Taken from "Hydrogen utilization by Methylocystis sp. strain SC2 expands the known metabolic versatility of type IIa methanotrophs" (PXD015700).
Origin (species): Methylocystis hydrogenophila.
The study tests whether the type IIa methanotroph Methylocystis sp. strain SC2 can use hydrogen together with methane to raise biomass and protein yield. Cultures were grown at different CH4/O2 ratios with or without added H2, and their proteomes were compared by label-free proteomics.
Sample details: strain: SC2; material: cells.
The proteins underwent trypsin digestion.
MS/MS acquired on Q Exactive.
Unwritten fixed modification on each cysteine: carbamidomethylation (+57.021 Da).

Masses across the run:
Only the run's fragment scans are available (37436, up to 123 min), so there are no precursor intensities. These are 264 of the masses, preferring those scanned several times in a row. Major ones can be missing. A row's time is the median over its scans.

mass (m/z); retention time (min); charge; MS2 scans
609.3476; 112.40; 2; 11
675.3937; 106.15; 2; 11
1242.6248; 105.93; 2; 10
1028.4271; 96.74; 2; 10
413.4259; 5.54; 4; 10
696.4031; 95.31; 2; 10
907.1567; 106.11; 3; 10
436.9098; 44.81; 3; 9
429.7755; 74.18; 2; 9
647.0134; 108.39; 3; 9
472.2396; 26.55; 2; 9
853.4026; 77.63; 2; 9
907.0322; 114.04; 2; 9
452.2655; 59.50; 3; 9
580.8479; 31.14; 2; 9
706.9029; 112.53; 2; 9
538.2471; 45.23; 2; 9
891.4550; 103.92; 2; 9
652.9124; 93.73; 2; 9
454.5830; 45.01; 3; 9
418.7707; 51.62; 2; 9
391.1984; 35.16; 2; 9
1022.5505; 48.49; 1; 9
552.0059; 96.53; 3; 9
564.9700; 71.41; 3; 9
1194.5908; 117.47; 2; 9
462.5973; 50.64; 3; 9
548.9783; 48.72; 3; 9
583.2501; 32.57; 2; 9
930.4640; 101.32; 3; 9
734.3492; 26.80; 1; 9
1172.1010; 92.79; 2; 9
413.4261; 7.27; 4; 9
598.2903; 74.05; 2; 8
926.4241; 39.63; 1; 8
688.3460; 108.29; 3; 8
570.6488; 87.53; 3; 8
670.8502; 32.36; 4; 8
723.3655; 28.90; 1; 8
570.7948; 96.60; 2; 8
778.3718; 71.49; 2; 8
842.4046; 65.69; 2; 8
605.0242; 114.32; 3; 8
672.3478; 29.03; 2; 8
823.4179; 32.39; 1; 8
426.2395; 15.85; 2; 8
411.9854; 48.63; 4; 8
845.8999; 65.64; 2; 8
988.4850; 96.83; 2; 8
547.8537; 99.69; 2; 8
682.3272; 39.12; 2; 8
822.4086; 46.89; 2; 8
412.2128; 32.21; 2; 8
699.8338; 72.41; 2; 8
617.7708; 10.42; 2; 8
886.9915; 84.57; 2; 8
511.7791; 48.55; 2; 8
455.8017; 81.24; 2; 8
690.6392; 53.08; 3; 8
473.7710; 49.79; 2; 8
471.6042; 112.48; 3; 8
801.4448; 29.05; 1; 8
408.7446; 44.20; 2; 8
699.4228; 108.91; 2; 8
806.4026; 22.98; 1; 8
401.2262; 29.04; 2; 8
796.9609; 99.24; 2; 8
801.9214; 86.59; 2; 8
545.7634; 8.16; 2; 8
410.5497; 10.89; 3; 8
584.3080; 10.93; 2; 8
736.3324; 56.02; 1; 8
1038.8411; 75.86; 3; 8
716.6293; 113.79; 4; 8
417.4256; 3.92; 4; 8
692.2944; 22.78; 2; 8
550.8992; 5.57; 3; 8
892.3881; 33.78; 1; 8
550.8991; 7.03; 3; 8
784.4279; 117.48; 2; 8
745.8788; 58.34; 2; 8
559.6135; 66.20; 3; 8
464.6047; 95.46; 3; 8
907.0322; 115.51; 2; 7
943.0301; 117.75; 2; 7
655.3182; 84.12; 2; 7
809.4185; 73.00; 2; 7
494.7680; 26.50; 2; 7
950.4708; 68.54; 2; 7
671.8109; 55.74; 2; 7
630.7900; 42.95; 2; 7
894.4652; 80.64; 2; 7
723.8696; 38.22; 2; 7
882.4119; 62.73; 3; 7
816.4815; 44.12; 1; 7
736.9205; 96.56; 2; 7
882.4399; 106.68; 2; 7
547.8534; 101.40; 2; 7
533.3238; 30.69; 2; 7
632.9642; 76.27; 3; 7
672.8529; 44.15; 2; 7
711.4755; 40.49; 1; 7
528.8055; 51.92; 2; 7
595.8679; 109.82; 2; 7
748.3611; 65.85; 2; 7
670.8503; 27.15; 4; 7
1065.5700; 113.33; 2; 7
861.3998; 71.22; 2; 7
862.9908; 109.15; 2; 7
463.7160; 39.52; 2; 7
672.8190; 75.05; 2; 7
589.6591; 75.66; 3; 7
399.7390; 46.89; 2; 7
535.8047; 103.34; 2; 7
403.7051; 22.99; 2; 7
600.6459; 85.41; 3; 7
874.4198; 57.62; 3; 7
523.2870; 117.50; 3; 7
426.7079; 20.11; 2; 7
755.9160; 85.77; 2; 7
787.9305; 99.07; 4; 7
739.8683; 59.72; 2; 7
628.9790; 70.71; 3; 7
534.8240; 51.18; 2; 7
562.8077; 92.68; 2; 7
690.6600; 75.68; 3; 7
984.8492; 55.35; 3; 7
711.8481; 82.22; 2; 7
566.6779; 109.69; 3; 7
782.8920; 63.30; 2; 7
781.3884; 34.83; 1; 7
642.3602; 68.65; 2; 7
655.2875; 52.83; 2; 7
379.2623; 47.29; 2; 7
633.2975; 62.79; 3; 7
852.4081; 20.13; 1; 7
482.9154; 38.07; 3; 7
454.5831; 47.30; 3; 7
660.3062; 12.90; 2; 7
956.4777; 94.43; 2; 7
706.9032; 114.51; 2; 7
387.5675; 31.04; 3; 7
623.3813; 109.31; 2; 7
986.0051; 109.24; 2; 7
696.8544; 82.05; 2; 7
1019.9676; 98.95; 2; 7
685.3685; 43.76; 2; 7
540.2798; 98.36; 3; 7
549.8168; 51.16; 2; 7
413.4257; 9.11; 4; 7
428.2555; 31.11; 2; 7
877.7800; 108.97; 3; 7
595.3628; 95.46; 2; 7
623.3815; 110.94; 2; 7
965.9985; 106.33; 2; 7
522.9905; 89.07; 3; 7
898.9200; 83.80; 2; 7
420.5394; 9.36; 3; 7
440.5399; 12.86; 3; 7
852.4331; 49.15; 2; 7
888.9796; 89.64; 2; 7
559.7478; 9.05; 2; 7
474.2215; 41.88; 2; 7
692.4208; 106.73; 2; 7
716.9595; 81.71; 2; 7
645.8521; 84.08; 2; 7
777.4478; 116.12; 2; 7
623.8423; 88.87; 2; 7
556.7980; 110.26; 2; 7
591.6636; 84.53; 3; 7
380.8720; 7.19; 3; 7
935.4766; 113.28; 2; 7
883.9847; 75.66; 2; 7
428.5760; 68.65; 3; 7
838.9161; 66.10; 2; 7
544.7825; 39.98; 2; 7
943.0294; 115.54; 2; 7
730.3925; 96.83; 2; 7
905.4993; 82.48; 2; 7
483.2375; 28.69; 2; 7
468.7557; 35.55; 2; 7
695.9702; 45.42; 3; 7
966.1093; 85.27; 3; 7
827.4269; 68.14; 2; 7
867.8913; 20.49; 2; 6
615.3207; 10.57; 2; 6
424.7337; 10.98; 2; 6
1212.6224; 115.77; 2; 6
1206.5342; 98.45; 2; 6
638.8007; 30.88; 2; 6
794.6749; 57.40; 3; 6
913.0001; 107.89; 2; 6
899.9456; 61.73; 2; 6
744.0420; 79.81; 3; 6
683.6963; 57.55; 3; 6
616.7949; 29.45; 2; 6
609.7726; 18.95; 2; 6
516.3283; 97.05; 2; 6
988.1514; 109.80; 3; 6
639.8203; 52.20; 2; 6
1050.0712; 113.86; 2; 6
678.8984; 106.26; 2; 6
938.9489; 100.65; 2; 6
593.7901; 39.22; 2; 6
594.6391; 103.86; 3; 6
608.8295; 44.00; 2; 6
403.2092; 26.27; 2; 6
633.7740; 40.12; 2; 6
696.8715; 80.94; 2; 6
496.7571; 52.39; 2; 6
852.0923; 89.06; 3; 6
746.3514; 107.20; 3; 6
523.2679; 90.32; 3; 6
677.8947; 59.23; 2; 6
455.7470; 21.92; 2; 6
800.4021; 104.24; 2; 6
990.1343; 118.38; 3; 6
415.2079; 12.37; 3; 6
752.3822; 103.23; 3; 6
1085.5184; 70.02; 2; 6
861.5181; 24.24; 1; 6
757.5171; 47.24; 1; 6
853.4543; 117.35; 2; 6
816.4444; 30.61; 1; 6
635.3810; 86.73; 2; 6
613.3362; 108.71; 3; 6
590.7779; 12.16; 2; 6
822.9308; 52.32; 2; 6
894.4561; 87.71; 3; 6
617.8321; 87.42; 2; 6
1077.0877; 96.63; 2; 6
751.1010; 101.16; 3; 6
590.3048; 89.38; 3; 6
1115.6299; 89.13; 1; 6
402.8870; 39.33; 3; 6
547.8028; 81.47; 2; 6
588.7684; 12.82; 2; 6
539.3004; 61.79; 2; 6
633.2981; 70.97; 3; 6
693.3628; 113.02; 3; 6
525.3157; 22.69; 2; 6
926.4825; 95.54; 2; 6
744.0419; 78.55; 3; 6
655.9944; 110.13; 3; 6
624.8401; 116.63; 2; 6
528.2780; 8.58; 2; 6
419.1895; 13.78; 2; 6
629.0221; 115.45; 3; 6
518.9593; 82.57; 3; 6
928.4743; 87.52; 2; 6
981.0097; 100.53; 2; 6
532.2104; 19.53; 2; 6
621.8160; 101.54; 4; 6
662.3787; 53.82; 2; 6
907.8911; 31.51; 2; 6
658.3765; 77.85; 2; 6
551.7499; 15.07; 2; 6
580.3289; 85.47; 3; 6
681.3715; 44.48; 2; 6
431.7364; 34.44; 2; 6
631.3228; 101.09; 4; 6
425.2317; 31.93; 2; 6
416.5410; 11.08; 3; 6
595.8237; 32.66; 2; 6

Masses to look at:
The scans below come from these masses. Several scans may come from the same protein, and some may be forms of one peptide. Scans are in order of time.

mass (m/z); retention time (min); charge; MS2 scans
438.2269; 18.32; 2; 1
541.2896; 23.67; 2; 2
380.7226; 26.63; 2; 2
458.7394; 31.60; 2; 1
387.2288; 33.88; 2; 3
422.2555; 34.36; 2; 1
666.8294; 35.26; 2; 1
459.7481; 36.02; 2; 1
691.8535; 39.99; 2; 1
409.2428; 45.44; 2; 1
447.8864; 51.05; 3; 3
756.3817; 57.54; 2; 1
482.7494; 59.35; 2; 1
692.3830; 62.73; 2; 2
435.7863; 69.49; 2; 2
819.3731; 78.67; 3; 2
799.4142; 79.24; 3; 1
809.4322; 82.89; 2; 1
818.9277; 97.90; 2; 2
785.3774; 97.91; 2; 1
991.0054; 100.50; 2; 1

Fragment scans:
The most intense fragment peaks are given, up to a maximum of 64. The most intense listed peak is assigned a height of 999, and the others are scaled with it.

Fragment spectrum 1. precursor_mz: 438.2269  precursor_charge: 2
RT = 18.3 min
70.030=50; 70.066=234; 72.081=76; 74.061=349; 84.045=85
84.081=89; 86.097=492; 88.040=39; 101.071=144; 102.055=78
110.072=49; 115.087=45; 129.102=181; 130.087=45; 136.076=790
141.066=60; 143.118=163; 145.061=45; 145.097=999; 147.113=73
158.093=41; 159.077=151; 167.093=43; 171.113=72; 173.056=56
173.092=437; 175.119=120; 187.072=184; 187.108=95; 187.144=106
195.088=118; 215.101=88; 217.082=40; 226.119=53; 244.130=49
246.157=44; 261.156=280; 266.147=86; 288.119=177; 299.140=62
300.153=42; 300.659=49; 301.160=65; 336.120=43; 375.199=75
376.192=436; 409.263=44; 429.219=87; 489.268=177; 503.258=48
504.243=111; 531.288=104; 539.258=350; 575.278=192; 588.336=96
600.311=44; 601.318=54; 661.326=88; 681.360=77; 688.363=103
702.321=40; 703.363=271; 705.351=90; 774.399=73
What it could be: no peptide assigned

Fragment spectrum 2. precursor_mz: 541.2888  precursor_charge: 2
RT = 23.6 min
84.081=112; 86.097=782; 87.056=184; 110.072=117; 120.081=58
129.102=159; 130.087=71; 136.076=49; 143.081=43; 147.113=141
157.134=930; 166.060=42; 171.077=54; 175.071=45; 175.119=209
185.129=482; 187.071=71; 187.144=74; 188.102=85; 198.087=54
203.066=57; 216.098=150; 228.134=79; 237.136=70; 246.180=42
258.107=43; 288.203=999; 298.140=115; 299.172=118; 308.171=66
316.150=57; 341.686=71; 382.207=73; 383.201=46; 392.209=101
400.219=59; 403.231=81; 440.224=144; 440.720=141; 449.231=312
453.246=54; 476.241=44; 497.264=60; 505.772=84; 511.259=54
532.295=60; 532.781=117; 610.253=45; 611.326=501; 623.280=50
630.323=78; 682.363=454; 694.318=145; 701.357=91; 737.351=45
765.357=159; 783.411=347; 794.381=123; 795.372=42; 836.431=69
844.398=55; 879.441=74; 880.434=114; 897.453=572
What it could be:
1. ALNTAAHDLR (99%)
Fragment assignments: y2 = 288.203; a2 = 157.134; immonium L/I = 86.097; y8 = 897.453; y5 = 611.326; b2 = 185.129; y6 = 682.363; y7 = 783.411; y8^2 = 449.231; y1 = 175.119; immonium N = 87.056; int(NT) = 216.098; y8-H2O^2 = 440.224; y8-NH3^2 = 440.720; b8 = 794.381; b3 = 299.172; immonium H = 110.072; parent-NH3^2 = 532.781; y8-NH3 = 880.434; y7^2 = 392.209; int(NT-CO) = 188.102; y9^2 = 505.772; y3 = 403.231; int(LN) = 228.134; y8-H2O = 879.441; b4-H2O = 382.207; y6^2 = 341.686; y9-NH3^2 = 497.264; b4 = 400.219; int(NT-H2O) = 198.087; b5-H2O = 453.246; y7-H2O^2 = 383.201; int(AA) = 143.081
Another precursor seems to contribute: DSLAAM(ox)TAER, 2+, precursor 540.75. Ions: b2 = 203.066; b3 = 316.150; y5 = 623.280; y6 = 694.318; y7 = 765.357

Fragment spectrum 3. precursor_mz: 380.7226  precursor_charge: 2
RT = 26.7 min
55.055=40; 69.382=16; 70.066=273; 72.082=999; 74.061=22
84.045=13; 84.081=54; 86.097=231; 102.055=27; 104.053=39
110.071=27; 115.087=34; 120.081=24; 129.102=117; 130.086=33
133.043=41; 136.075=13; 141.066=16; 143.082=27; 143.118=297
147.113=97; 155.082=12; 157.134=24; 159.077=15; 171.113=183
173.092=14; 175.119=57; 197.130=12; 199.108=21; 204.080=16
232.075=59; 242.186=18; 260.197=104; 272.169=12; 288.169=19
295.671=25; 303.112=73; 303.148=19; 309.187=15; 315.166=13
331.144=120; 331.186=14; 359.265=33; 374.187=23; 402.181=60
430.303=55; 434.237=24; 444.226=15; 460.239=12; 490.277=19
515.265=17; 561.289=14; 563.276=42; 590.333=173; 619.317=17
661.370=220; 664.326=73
What it could be:
1. VACAVLK (99%)
Fragment assignments: immonium V = 72.082; a2 = 143.118; immonium L/I = 86.097; y6 = 661.370; b2 = 171.113; y5 = 590.333; b3 = 331.144; y1-H2O = 129.102; y2 = 260.197; y1 = 147.113; int(ACA) = 303.112; b4 = 402.181; int(AC) = 232.075; y4 = 430.303; immonium K-NH3 = 84.081; immonium C(cam) = 133.043; y3 = 359.265; y1-NH3 = 130.086; y5^2 = 295.671; a4 = 374.187; a3 = 303.148; y2-H2O = 242.186; int(AC-CO) = 204.080; int(CAVL) = 444.226; y6^2 = 331.186

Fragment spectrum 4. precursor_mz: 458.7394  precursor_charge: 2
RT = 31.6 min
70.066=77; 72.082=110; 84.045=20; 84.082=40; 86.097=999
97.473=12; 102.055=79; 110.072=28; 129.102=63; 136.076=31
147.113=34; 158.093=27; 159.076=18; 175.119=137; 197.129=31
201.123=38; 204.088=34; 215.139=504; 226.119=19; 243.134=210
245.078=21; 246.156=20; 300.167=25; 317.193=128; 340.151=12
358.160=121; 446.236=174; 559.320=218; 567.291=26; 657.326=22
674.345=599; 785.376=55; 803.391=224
What it could be:
1. LEDLEAAR (99%)
Fragment assignments: immonium L/I = 86.097; y6 = 674.345; a2 = 215.139; y7 = 803.391; y5 = 559.320; b2 = 243.134; y4 = 446.236; y1 = 175.119; y3 = 317.193; b3 = 358.160; immonium E = 102.055; y7-H2O = 785.376; y1-NH3 = 158.093; y3-NH3 = 300.167; y6-NH3 = 657.326; int(ED) = 245.078; y2 = 246.156; immonium E-H2O = 84.045; b3-H2O = 340.151

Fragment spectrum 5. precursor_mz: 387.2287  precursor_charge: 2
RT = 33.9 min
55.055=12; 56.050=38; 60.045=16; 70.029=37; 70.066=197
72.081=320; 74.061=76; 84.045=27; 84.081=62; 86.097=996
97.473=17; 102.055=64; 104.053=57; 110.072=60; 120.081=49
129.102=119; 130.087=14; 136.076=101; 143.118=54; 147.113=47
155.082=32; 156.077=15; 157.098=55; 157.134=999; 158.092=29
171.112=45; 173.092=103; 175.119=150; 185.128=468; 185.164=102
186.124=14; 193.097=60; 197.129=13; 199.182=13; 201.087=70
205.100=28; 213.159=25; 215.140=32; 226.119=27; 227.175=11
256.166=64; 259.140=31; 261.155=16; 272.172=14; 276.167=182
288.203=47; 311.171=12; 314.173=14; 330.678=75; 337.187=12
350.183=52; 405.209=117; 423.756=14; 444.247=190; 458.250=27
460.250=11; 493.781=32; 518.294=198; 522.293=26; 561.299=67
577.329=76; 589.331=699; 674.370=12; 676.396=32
What it could be:
1. ALALETR (95%)
Fragment assignments: a2 = 157.134; immonium L/I = 86.097; y5 = 589.331; b2 = 185.128; y4 = 518.294; y2 = 276.167; y1 = 175.119; y3 = 405.209; immonium T = 74.061; b3 = 256.166; immonium E = 102.055; y2-NH3 = 259.140; y1-NH3 = 158.092; immonium E-H2O = 84.045; int(ALE) = 314.173

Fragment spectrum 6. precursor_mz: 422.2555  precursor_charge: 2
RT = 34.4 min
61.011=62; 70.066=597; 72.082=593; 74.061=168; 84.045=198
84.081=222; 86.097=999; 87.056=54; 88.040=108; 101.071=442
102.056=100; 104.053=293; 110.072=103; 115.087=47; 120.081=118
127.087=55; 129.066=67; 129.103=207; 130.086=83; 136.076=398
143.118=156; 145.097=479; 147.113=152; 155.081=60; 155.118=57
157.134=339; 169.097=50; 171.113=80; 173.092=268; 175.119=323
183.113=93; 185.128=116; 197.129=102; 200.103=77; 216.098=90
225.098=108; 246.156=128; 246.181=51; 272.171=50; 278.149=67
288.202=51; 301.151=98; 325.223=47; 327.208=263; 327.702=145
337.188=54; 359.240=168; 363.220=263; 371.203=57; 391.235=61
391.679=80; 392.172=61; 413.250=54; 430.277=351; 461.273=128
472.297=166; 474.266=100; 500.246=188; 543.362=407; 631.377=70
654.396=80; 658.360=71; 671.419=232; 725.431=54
What it could be:
1. TAQLALAR (99%)
Fragment assignments: immonium L/I = 86.097; a2 = 145.097; immonium Q = 101.071; y5 = 543.362; y4 = 430.277; y1 = 175.119; b2 = 173.092; y7-NH3^2 = 363.220; y6 = 671.419; immonium Q-NH3 = 84.045; a1 = 74.061; y3 = 359.240; y6-NH3^2 = 327.702; y2 = 246.156; b3 = 301.151; y6-NH3 = 654.396; b2-H2O = 155.081; parent-H2O^2 = 413.250; y7-NH3 = 725.431

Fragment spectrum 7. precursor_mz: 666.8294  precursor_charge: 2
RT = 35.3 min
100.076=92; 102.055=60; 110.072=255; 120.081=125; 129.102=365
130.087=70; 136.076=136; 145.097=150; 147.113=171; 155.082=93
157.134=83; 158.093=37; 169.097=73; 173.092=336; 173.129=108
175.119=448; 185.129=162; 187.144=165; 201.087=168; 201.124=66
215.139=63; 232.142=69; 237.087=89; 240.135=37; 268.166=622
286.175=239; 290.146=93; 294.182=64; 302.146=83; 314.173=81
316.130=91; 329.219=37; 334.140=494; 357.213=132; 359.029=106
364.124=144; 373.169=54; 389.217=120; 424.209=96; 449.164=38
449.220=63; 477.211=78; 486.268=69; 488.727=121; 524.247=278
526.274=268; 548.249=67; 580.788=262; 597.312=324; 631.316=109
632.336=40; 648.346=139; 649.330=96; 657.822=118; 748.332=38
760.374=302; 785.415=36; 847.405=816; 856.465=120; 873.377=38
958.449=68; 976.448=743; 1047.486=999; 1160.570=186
What it could be:
1. ATIAESYAHVDR (99%)
Fragment assignments: y9 = 1047.486; y7 = 847.405; y8 = 976.448; b3-H2O = 268.166; y1 = 175.119; b2 = 173.092; y5 = 597.312; y6 = 760.374; y9^2 = 524.247; y4 = 526.274; y10^2 = 580.788; immonium H = 110.072; b3 = 286.175; y10 = 1160.570; int(AE) = 201.087; int(TI-CO) = 187.144; int(IA) = 185.129; a2 = 145.097; immonium Y = 136.076; b4 = 357.213; y8^2 = 488.727; y3 = 389.217; parent-H2O^2 = 657.822; y11^2 = 631.316; y7^2 = 424.209; b2-H2O = 155.082; y2 = 290.146; int(IA-CO) = 157.134; int(IAE) = 314.173; int(TI) = 215.139; immonium E = 102.055; y1-NH3 = 158.093; a4 = 329.219

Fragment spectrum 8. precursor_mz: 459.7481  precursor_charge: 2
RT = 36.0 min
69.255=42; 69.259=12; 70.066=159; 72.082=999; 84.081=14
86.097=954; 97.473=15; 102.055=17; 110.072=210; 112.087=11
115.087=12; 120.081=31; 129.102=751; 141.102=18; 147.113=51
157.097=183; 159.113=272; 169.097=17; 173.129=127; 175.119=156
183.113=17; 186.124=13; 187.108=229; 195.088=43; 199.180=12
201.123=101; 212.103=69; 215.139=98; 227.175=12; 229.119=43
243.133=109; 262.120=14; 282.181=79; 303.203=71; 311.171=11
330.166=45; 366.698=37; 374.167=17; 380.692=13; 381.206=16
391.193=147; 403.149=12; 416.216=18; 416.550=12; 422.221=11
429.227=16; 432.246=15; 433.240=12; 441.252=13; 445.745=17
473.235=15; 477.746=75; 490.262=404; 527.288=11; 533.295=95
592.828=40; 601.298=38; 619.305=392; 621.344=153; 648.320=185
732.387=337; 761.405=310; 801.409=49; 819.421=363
What it could be:
1. VSLEVSER (99%)
Fragment assignments: immonium V = 72.082; immonium L/I = 86.097; y4 = 490.262; y5 = 619.305; y7 = 819.421; y6 = 732.387; a2 = 159.113; b2 = 187.108; y1 = 175.119; y3 = 391.193; int(SL-CO) = 173.129; int(LE) = 243.133; int(SL) = 201.123; int(LE-CO) = 215.139; b3-H2O = 282.181; y7-H2O = 801.409; int(SLE) = 330.166; int(EV) = 229.119; y5-H2O = 601.298; y6^2 = 366.698; y3-NH3 = 374.167; b2-H2O = 169.097; immonium E = 102.055; int(SL-H2O) = 183.113; y4-NH3 = 473.235; immonium R-NH3 = 112.087

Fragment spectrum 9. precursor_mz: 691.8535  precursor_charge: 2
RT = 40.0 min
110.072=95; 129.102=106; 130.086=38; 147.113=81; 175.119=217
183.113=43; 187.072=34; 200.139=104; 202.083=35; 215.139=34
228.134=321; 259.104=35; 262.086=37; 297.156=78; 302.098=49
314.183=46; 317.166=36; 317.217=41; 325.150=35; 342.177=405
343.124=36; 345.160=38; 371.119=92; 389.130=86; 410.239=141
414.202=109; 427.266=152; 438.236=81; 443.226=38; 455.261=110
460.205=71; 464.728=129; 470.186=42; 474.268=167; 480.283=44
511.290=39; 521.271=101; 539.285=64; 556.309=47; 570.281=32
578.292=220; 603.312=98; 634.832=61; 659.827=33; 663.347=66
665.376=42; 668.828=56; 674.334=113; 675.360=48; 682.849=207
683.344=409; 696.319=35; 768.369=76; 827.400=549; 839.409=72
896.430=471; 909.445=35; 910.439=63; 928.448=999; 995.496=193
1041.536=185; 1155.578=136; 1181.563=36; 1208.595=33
What it could be:
1. GGLNITHSEGLER (99%)
Fragment assignments: y8 = 928.448; y7 = 827.400; parent-NH3^2 = 683.344; b4 = 342.177; b3 = 228.134; y10^2 = 578.292; y1 = 175.119; parent-H2O^2 = 682.849; y9 = 1041.536; y4 = 474.268; a5 = 427.266; y10 = 1155.578; y8^2 = 464.728; b5 = 455.261; y7^2 = 414.202; a3 = 200.139; y9^2 = 521.271; y5 = 603.312; immonium H = 110.072; b5-NH3 = 438.236; y12^2 = 663.347; b6-NH3 = 539.285; y8-H2O = 910.439; y11^2 = 634.832; b7-H2O = 675.360; b6 = 556.309; a4 = 314.183; b4-NH3 = 325.150; b9 = 909.445; int(IT) = 215.139; int(EG) = 187.072; b12 = 1208.595

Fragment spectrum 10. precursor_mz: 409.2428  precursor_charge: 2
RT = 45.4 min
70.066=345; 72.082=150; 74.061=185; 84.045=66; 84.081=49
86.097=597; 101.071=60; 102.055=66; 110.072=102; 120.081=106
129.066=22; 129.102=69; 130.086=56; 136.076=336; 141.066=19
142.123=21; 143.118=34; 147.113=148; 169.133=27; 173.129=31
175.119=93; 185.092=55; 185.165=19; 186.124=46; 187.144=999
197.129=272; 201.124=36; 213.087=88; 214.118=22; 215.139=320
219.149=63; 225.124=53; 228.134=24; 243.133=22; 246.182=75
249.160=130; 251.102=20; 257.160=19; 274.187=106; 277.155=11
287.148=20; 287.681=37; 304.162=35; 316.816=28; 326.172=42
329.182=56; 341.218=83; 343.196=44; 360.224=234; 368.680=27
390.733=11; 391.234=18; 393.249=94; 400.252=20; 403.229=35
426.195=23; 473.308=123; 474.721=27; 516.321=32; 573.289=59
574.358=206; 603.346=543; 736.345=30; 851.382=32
What it could be:
1. ELTINVK isolated at M+1 (85%)
Fragment assignments: immonium L/I = 86.097; a2 = 215.139; y3 = 360.224; y5 = 574.358; immonium T = 74.061; immonium V = 72.082; y1 = 147.113; y4 = 473.308; y2 = 246.182; y1-H2O = 129.102; immonium E-H2O = 84.045; a1 = 102.055; int(TIN) = 329.182; y1-NH3 = 130.086; b2-H2O = 225.124; immonium K-NH3 = 84.081; y3-NH3 = 343.196; b3-H2O = 326.172; y5^2 = 287.681; b2 = 243.133

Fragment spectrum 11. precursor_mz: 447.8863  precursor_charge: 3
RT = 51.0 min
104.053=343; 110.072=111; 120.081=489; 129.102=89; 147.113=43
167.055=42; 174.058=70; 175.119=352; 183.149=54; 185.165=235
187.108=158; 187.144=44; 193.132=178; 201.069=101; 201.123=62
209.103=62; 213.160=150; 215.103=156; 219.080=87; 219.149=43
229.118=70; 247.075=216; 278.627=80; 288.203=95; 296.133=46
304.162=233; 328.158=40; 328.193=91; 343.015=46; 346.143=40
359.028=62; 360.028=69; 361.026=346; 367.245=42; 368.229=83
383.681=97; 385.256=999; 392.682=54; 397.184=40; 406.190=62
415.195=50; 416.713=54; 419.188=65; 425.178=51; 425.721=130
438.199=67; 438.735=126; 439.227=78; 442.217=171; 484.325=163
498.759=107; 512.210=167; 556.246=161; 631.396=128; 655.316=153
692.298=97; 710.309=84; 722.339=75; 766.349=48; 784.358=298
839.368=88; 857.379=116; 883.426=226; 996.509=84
What it could be:
1. MDVLVEVHN(deam)ER (99%)
Fragment assignments: y1 = 175.119; immonium M = 104.053; y6 = 784.358; y2 = 304.162; y7 = 883.426; b2 = 247.075; y7^2 = 442.217; y4 = 556.246; y5 = 655.316; immonium H = 110.072; y8^2 = 498.759; y6-H2O^2 = 383.681; a2 = 219.080; y8 = 996.509; y4^2 = 278.627; y3 = 419.188; y6^2 = 392.682; y6-H2O = 766.349; y5^2 = 328.158; b3 = 346.143

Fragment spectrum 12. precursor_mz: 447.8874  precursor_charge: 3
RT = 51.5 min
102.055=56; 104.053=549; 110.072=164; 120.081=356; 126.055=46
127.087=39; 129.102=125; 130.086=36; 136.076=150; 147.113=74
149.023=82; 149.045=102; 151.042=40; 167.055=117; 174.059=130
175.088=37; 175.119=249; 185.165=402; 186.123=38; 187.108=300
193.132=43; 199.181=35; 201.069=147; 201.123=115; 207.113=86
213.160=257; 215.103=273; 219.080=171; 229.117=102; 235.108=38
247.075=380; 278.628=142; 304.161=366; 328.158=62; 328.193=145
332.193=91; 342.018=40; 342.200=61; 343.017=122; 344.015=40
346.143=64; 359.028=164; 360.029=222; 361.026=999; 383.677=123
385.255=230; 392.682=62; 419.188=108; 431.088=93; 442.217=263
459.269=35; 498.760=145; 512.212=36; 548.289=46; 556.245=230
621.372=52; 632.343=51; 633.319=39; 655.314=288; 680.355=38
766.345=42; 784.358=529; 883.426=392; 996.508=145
Same precursor as scan 11 and at about the same time. The peaks in common include scan 11's y5, y5^2, y6, y6^2, y7, y7^2, y8 and y8^2.
What it could be:
1. MDVLVEVHN(deam)ER (99%)
Fragment assignments: immonium M = 104.053; y6 = 784.358; int(VL-CO) = 185.165; y7 = 883.426; b2 = 247.075; y2 = 304.161; int(DV-CO) = 187.108; y5 = 655.314; int(DV) = 215.103; y7^2 = 442.217; int(VL) = 213.160; y1 = 175.119; y4 = 556.245; a2 = 219.080; immonium H = 110.072; y8 = 996.508; y8^2 = 498.760; y4^2 = 278.628; y6-H2O^2 = 383.677; int(VE-CO) = 201.123; y3 = 419.188; int(VE) = 229.117; b3 = 346.143; y5^2 = 328.158; y6^2 = 392.682; int(LVE) = 342.200; immonium E = 102.055; y9^2 = 548.289; y6-H2O = 766.345

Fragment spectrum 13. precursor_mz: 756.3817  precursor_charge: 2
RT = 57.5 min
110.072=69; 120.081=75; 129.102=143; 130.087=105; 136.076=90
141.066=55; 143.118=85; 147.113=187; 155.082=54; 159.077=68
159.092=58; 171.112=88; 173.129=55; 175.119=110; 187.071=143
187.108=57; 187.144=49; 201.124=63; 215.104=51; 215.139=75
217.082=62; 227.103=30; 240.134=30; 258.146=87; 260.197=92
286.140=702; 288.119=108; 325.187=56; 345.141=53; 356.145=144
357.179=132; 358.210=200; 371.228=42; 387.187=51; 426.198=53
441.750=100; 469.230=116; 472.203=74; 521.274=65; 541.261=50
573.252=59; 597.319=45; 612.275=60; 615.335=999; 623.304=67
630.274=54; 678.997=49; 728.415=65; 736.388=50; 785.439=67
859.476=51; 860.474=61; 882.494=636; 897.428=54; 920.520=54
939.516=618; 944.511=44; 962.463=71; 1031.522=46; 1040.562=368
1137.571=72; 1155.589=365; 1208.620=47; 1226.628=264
What it could be:
1. ADVADTGPGLPEEIK (99%)
Fragment assignments: y5 = 615.335; b3 = 286.140; y8 = 882.494; y9 = 939.516; y10 = 1040.562; y11 = 1155.589; y12 = 1226.628; y1 = 147.113; int(PEE) = 356.145; y1-H2O = 129.102; b2 = 187.071; b4 = 357.179; int(LPEE) = 469.230; int(ADT) = 288.119; y1-NH3 = 130.087; y8^2 = 441.750; y2 = 260.197; int(VA) = 171.112; a3 = 258.146; int(VA-CO) = 143.118; b5 = 472.203; y11-H2O = 1137.571; a2 = 159.077; int(PGLPEE) = 623.304; y7 = 785.439; y6 = 728.415; int(DT) = 217.082; b6 = 573.252; int(DV-CO) = 187.108; int(GPGL) = 325.187; b7 = 630.274; b10 = 897.428; int(GP) = 155.082; int(ADTG) = 345.141; int(VADT) = 387.187; int(DV) = 215.104; y12-H2O = 1208.620; y5-H2O = 597.319; y3-H2O = 371.228; int(PE) = 227.103

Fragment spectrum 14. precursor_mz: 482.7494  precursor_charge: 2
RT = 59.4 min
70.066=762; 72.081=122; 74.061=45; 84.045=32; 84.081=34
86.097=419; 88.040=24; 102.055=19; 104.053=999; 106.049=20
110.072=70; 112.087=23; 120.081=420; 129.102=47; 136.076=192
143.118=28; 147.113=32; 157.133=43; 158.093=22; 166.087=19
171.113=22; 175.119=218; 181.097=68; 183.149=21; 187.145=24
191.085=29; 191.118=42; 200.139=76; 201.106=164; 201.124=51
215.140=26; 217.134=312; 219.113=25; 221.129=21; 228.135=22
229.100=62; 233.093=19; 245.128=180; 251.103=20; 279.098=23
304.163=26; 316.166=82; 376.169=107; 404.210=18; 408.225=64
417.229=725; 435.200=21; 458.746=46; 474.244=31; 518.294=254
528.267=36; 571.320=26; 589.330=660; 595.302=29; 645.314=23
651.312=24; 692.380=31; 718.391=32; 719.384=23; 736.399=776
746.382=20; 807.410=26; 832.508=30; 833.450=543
What it could be:
1. MPFATLER (99%)
Fragment assignments: immonium M = 104.053; y6 = 736.399; immonium P = 70.066; y7^2 = 417.229; y5 = 589.330; y7 = 833.450; immonium F = 120.081; immonium L/I = 86.097; int(PF-CO) = 217.134; y4 = 518.294; y1 = 175.119; int(PF) = 245.128; a2 = 201.106; b3 = 376.169; int(PFA) = 316.166; y7-H2O^2 = 408.225; b2 = 229.100; immonium T = 74.061; int(FA-CO) = 191.118; immonium E-H2O = 84.045; y6-H2O = 718.391; int(TL) = 215.140; y5-H2O = 571.320; y2 = 304.163; int(FA) = 219.113; int(TL-CO) = 187.145; immonium R-NH3 = 112.087; y1-NH3 = 158.093; immonium E = 102.055

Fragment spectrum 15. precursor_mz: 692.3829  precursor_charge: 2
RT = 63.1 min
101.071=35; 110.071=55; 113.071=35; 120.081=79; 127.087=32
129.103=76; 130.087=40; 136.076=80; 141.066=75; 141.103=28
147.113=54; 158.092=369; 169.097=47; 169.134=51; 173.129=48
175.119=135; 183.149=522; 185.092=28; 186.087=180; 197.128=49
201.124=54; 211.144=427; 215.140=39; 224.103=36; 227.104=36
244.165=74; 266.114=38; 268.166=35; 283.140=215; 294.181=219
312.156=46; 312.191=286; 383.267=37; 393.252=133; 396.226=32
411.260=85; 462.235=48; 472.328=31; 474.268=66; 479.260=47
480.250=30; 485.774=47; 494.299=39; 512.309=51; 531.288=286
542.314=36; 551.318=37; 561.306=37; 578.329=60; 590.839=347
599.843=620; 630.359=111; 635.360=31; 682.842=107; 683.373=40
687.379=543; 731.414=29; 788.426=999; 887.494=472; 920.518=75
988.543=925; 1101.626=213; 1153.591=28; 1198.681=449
What it could be:
1. NAPLTVTGVGGLER (99%)
Fragment assignments: y8 = 788.426; y10 = 988.543; y12^2 = 599.843; y7 = 687.379; int(PL-CO) = 183.149; y9 = 887.494; y12 = 1198.681; int(PL) = 211.144; a2 = 158.092; y12-H2O^2 = 590.839; y5 = 531.288; int(PLT) = 312.191; int(PLT-H2O) = 294.181; b3 = 283.140; y11 = 1101.626; b2 = 186.087; y1 = 175.119; y6 = 630.359; int(PLTV) = 411.260; y4 = 474.268; b6-H2O = 578.329; int(TV) = 201.124; int(PLTVT) = 512.309; int(LT-H2O) = 197.128; int(TV-CO) = 173.129; y10-H2O^2 = 485.774; b5-H2O = 479.260; int(AP) = 169.097; parent-H2O^2 = 683.373; int(LT) = 215.140; b3-NH3 = 266.114; y11^2 = 551.318; y11-H2O^2 = 542.314; b4 = 396.226; y13^2 = 635.360; b5-NH3 = 480.250; int(AP-CO) = 141.103

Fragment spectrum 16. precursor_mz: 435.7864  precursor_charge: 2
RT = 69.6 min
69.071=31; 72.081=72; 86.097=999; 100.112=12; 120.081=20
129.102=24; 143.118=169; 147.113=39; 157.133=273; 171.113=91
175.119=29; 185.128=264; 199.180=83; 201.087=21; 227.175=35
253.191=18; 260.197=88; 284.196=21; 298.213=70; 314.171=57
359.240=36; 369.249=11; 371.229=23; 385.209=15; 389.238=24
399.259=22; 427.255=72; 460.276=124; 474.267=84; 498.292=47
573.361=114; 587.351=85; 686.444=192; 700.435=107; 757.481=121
What it could be:
1. IALIAEIK (99%)
Fragment assignments: immonium L/I = 86.097; a2 = 157.133; b2 = 185.128; y6 = 686.444; y4 = 460.276; y7 = 757.481; y5 = 573.361; y2 = 260.197; int(LI-CO) = 199.180; int(LIAE) = 427.255; b3 = 298.213; int(IAE) = 314.171; y1 = 147.113; int(LI) = 227.175; y1-H2O = 129.102; y3 = 389.238; y3-H2O = 371.229; int(AE) = 201.087; int(ALIA) = 369.249

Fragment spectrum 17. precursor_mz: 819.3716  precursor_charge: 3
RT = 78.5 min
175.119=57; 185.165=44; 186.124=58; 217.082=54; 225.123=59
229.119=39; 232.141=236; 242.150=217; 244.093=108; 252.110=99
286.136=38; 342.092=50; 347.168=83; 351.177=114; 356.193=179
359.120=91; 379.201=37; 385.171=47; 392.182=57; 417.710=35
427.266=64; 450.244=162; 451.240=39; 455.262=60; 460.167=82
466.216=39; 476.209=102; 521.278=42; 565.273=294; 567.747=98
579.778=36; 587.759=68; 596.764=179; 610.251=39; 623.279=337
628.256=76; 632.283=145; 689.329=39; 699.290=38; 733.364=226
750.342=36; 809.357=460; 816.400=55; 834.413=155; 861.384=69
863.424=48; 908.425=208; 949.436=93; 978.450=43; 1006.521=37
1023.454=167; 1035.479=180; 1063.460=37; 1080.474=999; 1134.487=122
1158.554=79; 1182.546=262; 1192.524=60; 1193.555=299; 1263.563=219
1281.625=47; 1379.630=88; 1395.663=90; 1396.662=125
What it could be: no confident match

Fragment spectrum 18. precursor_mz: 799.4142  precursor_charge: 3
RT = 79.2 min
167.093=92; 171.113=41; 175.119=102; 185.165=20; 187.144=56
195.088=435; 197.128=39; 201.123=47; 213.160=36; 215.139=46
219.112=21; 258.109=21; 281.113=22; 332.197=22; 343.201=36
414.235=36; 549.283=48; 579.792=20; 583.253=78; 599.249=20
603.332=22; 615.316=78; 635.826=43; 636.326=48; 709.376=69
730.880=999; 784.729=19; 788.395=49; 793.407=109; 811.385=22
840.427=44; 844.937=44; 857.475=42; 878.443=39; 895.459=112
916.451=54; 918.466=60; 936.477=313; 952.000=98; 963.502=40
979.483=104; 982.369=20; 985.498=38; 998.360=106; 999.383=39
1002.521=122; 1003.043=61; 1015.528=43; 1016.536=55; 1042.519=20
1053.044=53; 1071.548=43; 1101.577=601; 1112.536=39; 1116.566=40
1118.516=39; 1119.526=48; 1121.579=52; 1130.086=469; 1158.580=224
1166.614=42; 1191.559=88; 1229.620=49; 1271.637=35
What it could be: unknown

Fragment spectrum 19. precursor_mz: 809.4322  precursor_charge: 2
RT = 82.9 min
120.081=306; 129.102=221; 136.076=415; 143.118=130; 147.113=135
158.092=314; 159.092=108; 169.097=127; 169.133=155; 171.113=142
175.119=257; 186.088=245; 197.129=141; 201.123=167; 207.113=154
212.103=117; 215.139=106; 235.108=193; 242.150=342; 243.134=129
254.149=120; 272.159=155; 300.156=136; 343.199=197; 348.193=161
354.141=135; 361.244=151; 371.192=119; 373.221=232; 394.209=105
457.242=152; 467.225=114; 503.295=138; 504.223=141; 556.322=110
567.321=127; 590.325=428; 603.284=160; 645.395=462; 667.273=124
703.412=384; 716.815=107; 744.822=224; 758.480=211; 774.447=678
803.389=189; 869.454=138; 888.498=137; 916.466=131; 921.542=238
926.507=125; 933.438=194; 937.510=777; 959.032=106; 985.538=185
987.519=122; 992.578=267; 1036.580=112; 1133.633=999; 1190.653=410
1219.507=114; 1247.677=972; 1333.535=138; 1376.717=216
What it could be:
1. AGLEGGPVYALSSQLR (99%)
Fragment assignments: y10 = 1133.633; y12 = 1247.677; y8 = 937.510; y7 = 774.447; y5 = 590.325; immonium Y = 136.076; y11 = 1190.653; y6 = 703.412; b3 = 242.150; y1-NH3 = 158.092; y1 = 175.119; y13 = 1376.717; a4 = 343.199; int(YA) = 235.108; int(LS) = 201.123; int(YAL) = 348.193; int(ALS) = 272.159; int(PV-CO) = 169.133; int(YA-CO) = 207.113; int(GL) = 171.113; int(PV) = 197.129; y4 = 503.295; int(GLE) = 300.156; int(GL-CO) = 143.118; int(LE) = 243.134; y10^2 = 567.321; int(GPV) = 254.149; b4 = 371.192; int(GGP) = 212.103; b6-H2O = 467.225; y9 = 1036.580; int(LE-CO) = 215.139

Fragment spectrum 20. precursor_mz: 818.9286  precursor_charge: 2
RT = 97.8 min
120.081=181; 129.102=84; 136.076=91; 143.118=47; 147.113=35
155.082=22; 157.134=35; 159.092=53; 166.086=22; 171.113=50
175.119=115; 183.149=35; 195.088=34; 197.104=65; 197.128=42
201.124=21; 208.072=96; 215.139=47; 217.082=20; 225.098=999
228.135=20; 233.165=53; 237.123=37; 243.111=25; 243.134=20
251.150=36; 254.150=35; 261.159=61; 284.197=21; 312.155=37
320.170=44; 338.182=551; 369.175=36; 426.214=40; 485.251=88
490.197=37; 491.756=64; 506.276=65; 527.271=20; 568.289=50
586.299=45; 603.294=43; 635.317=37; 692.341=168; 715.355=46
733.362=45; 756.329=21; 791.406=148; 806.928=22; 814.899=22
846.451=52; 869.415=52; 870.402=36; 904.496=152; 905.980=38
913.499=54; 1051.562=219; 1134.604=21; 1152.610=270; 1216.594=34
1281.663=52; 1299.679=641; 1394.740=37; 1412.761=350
What it could be:
1. SHIFTFLVGESLMR (99%)
Fragment assignments: b2 = 225.098; y11 = 1299.679; b3 = 338.182; y12 = 1412.761; y10 = 1152.610; y9 = 1051.562; immonium F = 120.081; y6 = 692.341; y8 = 904.496; y7 = 791.406; y1 = 175.119; b4 = 485.251; y4 = 506.276; a2 = 197.104; int(IF) = 261.159; int(IF-CO) = 233.165; b7 = 846.451; y11-H2O = 1281.663; b5-H2O = 568.289; b6-H2O = 715.355; b6 = 733.362; b5 = 586.299; b3-H2O = 320.170; y5 = 635.317; y12-H2O = 1394.740; int(HI) = 251.150; int(SL) = 201.124; y10-H2O = 1134.604; int(ES) = 217.082

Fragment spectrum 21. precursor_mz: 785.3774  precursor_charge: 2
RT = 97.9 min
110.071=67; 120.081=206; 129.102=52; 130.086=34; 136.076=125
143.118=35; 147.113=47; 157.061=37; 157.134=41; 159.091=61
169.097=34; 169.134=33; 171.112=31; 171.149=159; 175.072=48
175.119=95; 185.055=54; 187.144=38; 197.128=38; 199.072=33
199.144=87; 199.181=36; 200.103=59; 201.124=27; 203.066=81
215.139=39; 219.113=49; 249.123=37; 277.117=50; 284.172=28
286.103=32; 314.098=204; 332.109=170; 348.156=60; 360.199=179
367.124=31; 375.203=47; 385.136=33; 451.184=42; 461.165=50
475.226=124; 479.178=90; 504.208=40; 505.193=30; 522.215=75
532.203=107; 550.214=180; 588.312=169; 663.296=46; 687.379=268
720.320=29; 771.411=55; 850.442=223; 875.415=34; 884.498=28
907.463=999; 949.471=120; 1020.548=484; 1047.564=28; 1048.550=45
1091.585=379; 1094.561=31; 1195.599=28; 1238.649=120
What it could be: no confident match

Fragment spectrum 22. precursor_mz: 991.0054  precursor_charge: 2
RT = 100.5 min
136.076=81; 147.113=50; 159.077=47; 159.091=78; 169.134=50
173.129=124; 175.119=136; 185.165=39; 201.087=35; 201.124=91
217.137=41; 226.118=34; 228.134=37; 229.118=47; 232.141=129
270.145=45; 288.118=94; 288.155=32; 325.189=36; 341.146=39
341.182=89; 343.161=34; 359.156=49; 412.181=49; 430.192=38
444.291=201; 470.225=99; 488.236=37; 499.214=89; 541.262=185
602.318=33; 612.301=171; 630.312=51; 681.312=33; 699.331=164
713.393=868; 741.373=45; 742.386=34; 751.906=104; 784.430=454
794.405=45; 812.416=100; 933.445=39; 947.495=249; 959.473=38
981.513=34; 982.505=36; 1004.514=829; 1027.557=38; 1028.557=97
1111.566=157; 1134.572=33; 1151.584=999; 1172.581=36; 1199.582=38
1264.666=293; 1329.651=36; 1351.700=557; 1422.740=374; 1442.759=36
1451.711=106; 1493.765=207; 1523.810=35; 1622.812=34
What it could be: unassigned

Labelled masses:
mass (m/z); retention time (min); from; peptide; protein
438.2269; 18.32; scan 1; unknown; -
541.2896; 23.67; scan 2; ALNTAAHDLR; trpC
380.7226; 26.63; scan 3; VACAVLK; Superoxide dismutase family protein (A0ABX6EL55)
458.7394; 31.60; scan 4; LEDLEAAR; trpC
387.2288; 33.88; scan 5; ALALETR; trpC
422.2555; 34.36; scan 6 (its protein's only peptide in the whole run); TAQLALAR; sun (rests on one peptide)
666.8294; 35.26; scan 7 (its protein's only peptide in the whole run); ATIAESYAHVDR; smpB (rests on one peptide)
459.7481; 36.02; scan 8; VSLEVSER; trpC
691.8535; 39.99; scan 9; GGLNITHSEGLER; TIGR03862 family flavoprotein (A0ABX6ELD6)
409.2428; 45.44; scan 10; ELTINVK isolated at M+1; Methane monooxygenase/ammonia monooxygenase subunit B (A0ABX6EKH0)
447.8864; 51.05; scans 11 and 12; MDVLVEVHN(deam)ER; a variant or close relative of trpC
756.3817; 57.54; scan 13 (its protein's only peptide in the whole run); ADVADTGPGLPEEIK; histidine kinase (A0A3G8M9D2) (rests on one peptide)
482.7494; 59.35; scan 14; MPFATLER; trpC
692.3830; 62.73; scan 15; NAPLTVTGVGGLER; TIGR03862 family flavoprotein (A0ABX6ELD6)
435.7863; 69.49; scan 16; IALIAEIK; trpC
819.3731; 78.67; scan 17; unknown; -
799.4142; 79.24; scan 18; unknown; -
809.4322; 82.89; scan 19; AGLEGGPVYALSSQLR; TIGR03862 family flavoprotein (A0ABX6ELD6)
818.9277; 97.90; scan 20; SHIFTFLVGESLMR; trpC
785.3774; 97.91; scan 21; unknown; -
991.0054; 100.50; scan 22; unknown; -

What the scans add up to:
- Scans 2, 4, 5, 8, 11, 12, 14, 16 and 20: 8 peptides of Indole-3-glycerol phosphate synthase (trpC, A0ABX6EKE5, Methylocystis rosea) or of its close relatives.
- Scans 9, 15 and 19: 3 peptides of TIGR03862 family flavoprotein (F7D13_06285, A0ABX6ELD6, Methylocystis rosea). These scans cover residues 51-63, 239-254 and 329-342 of its 440 residues.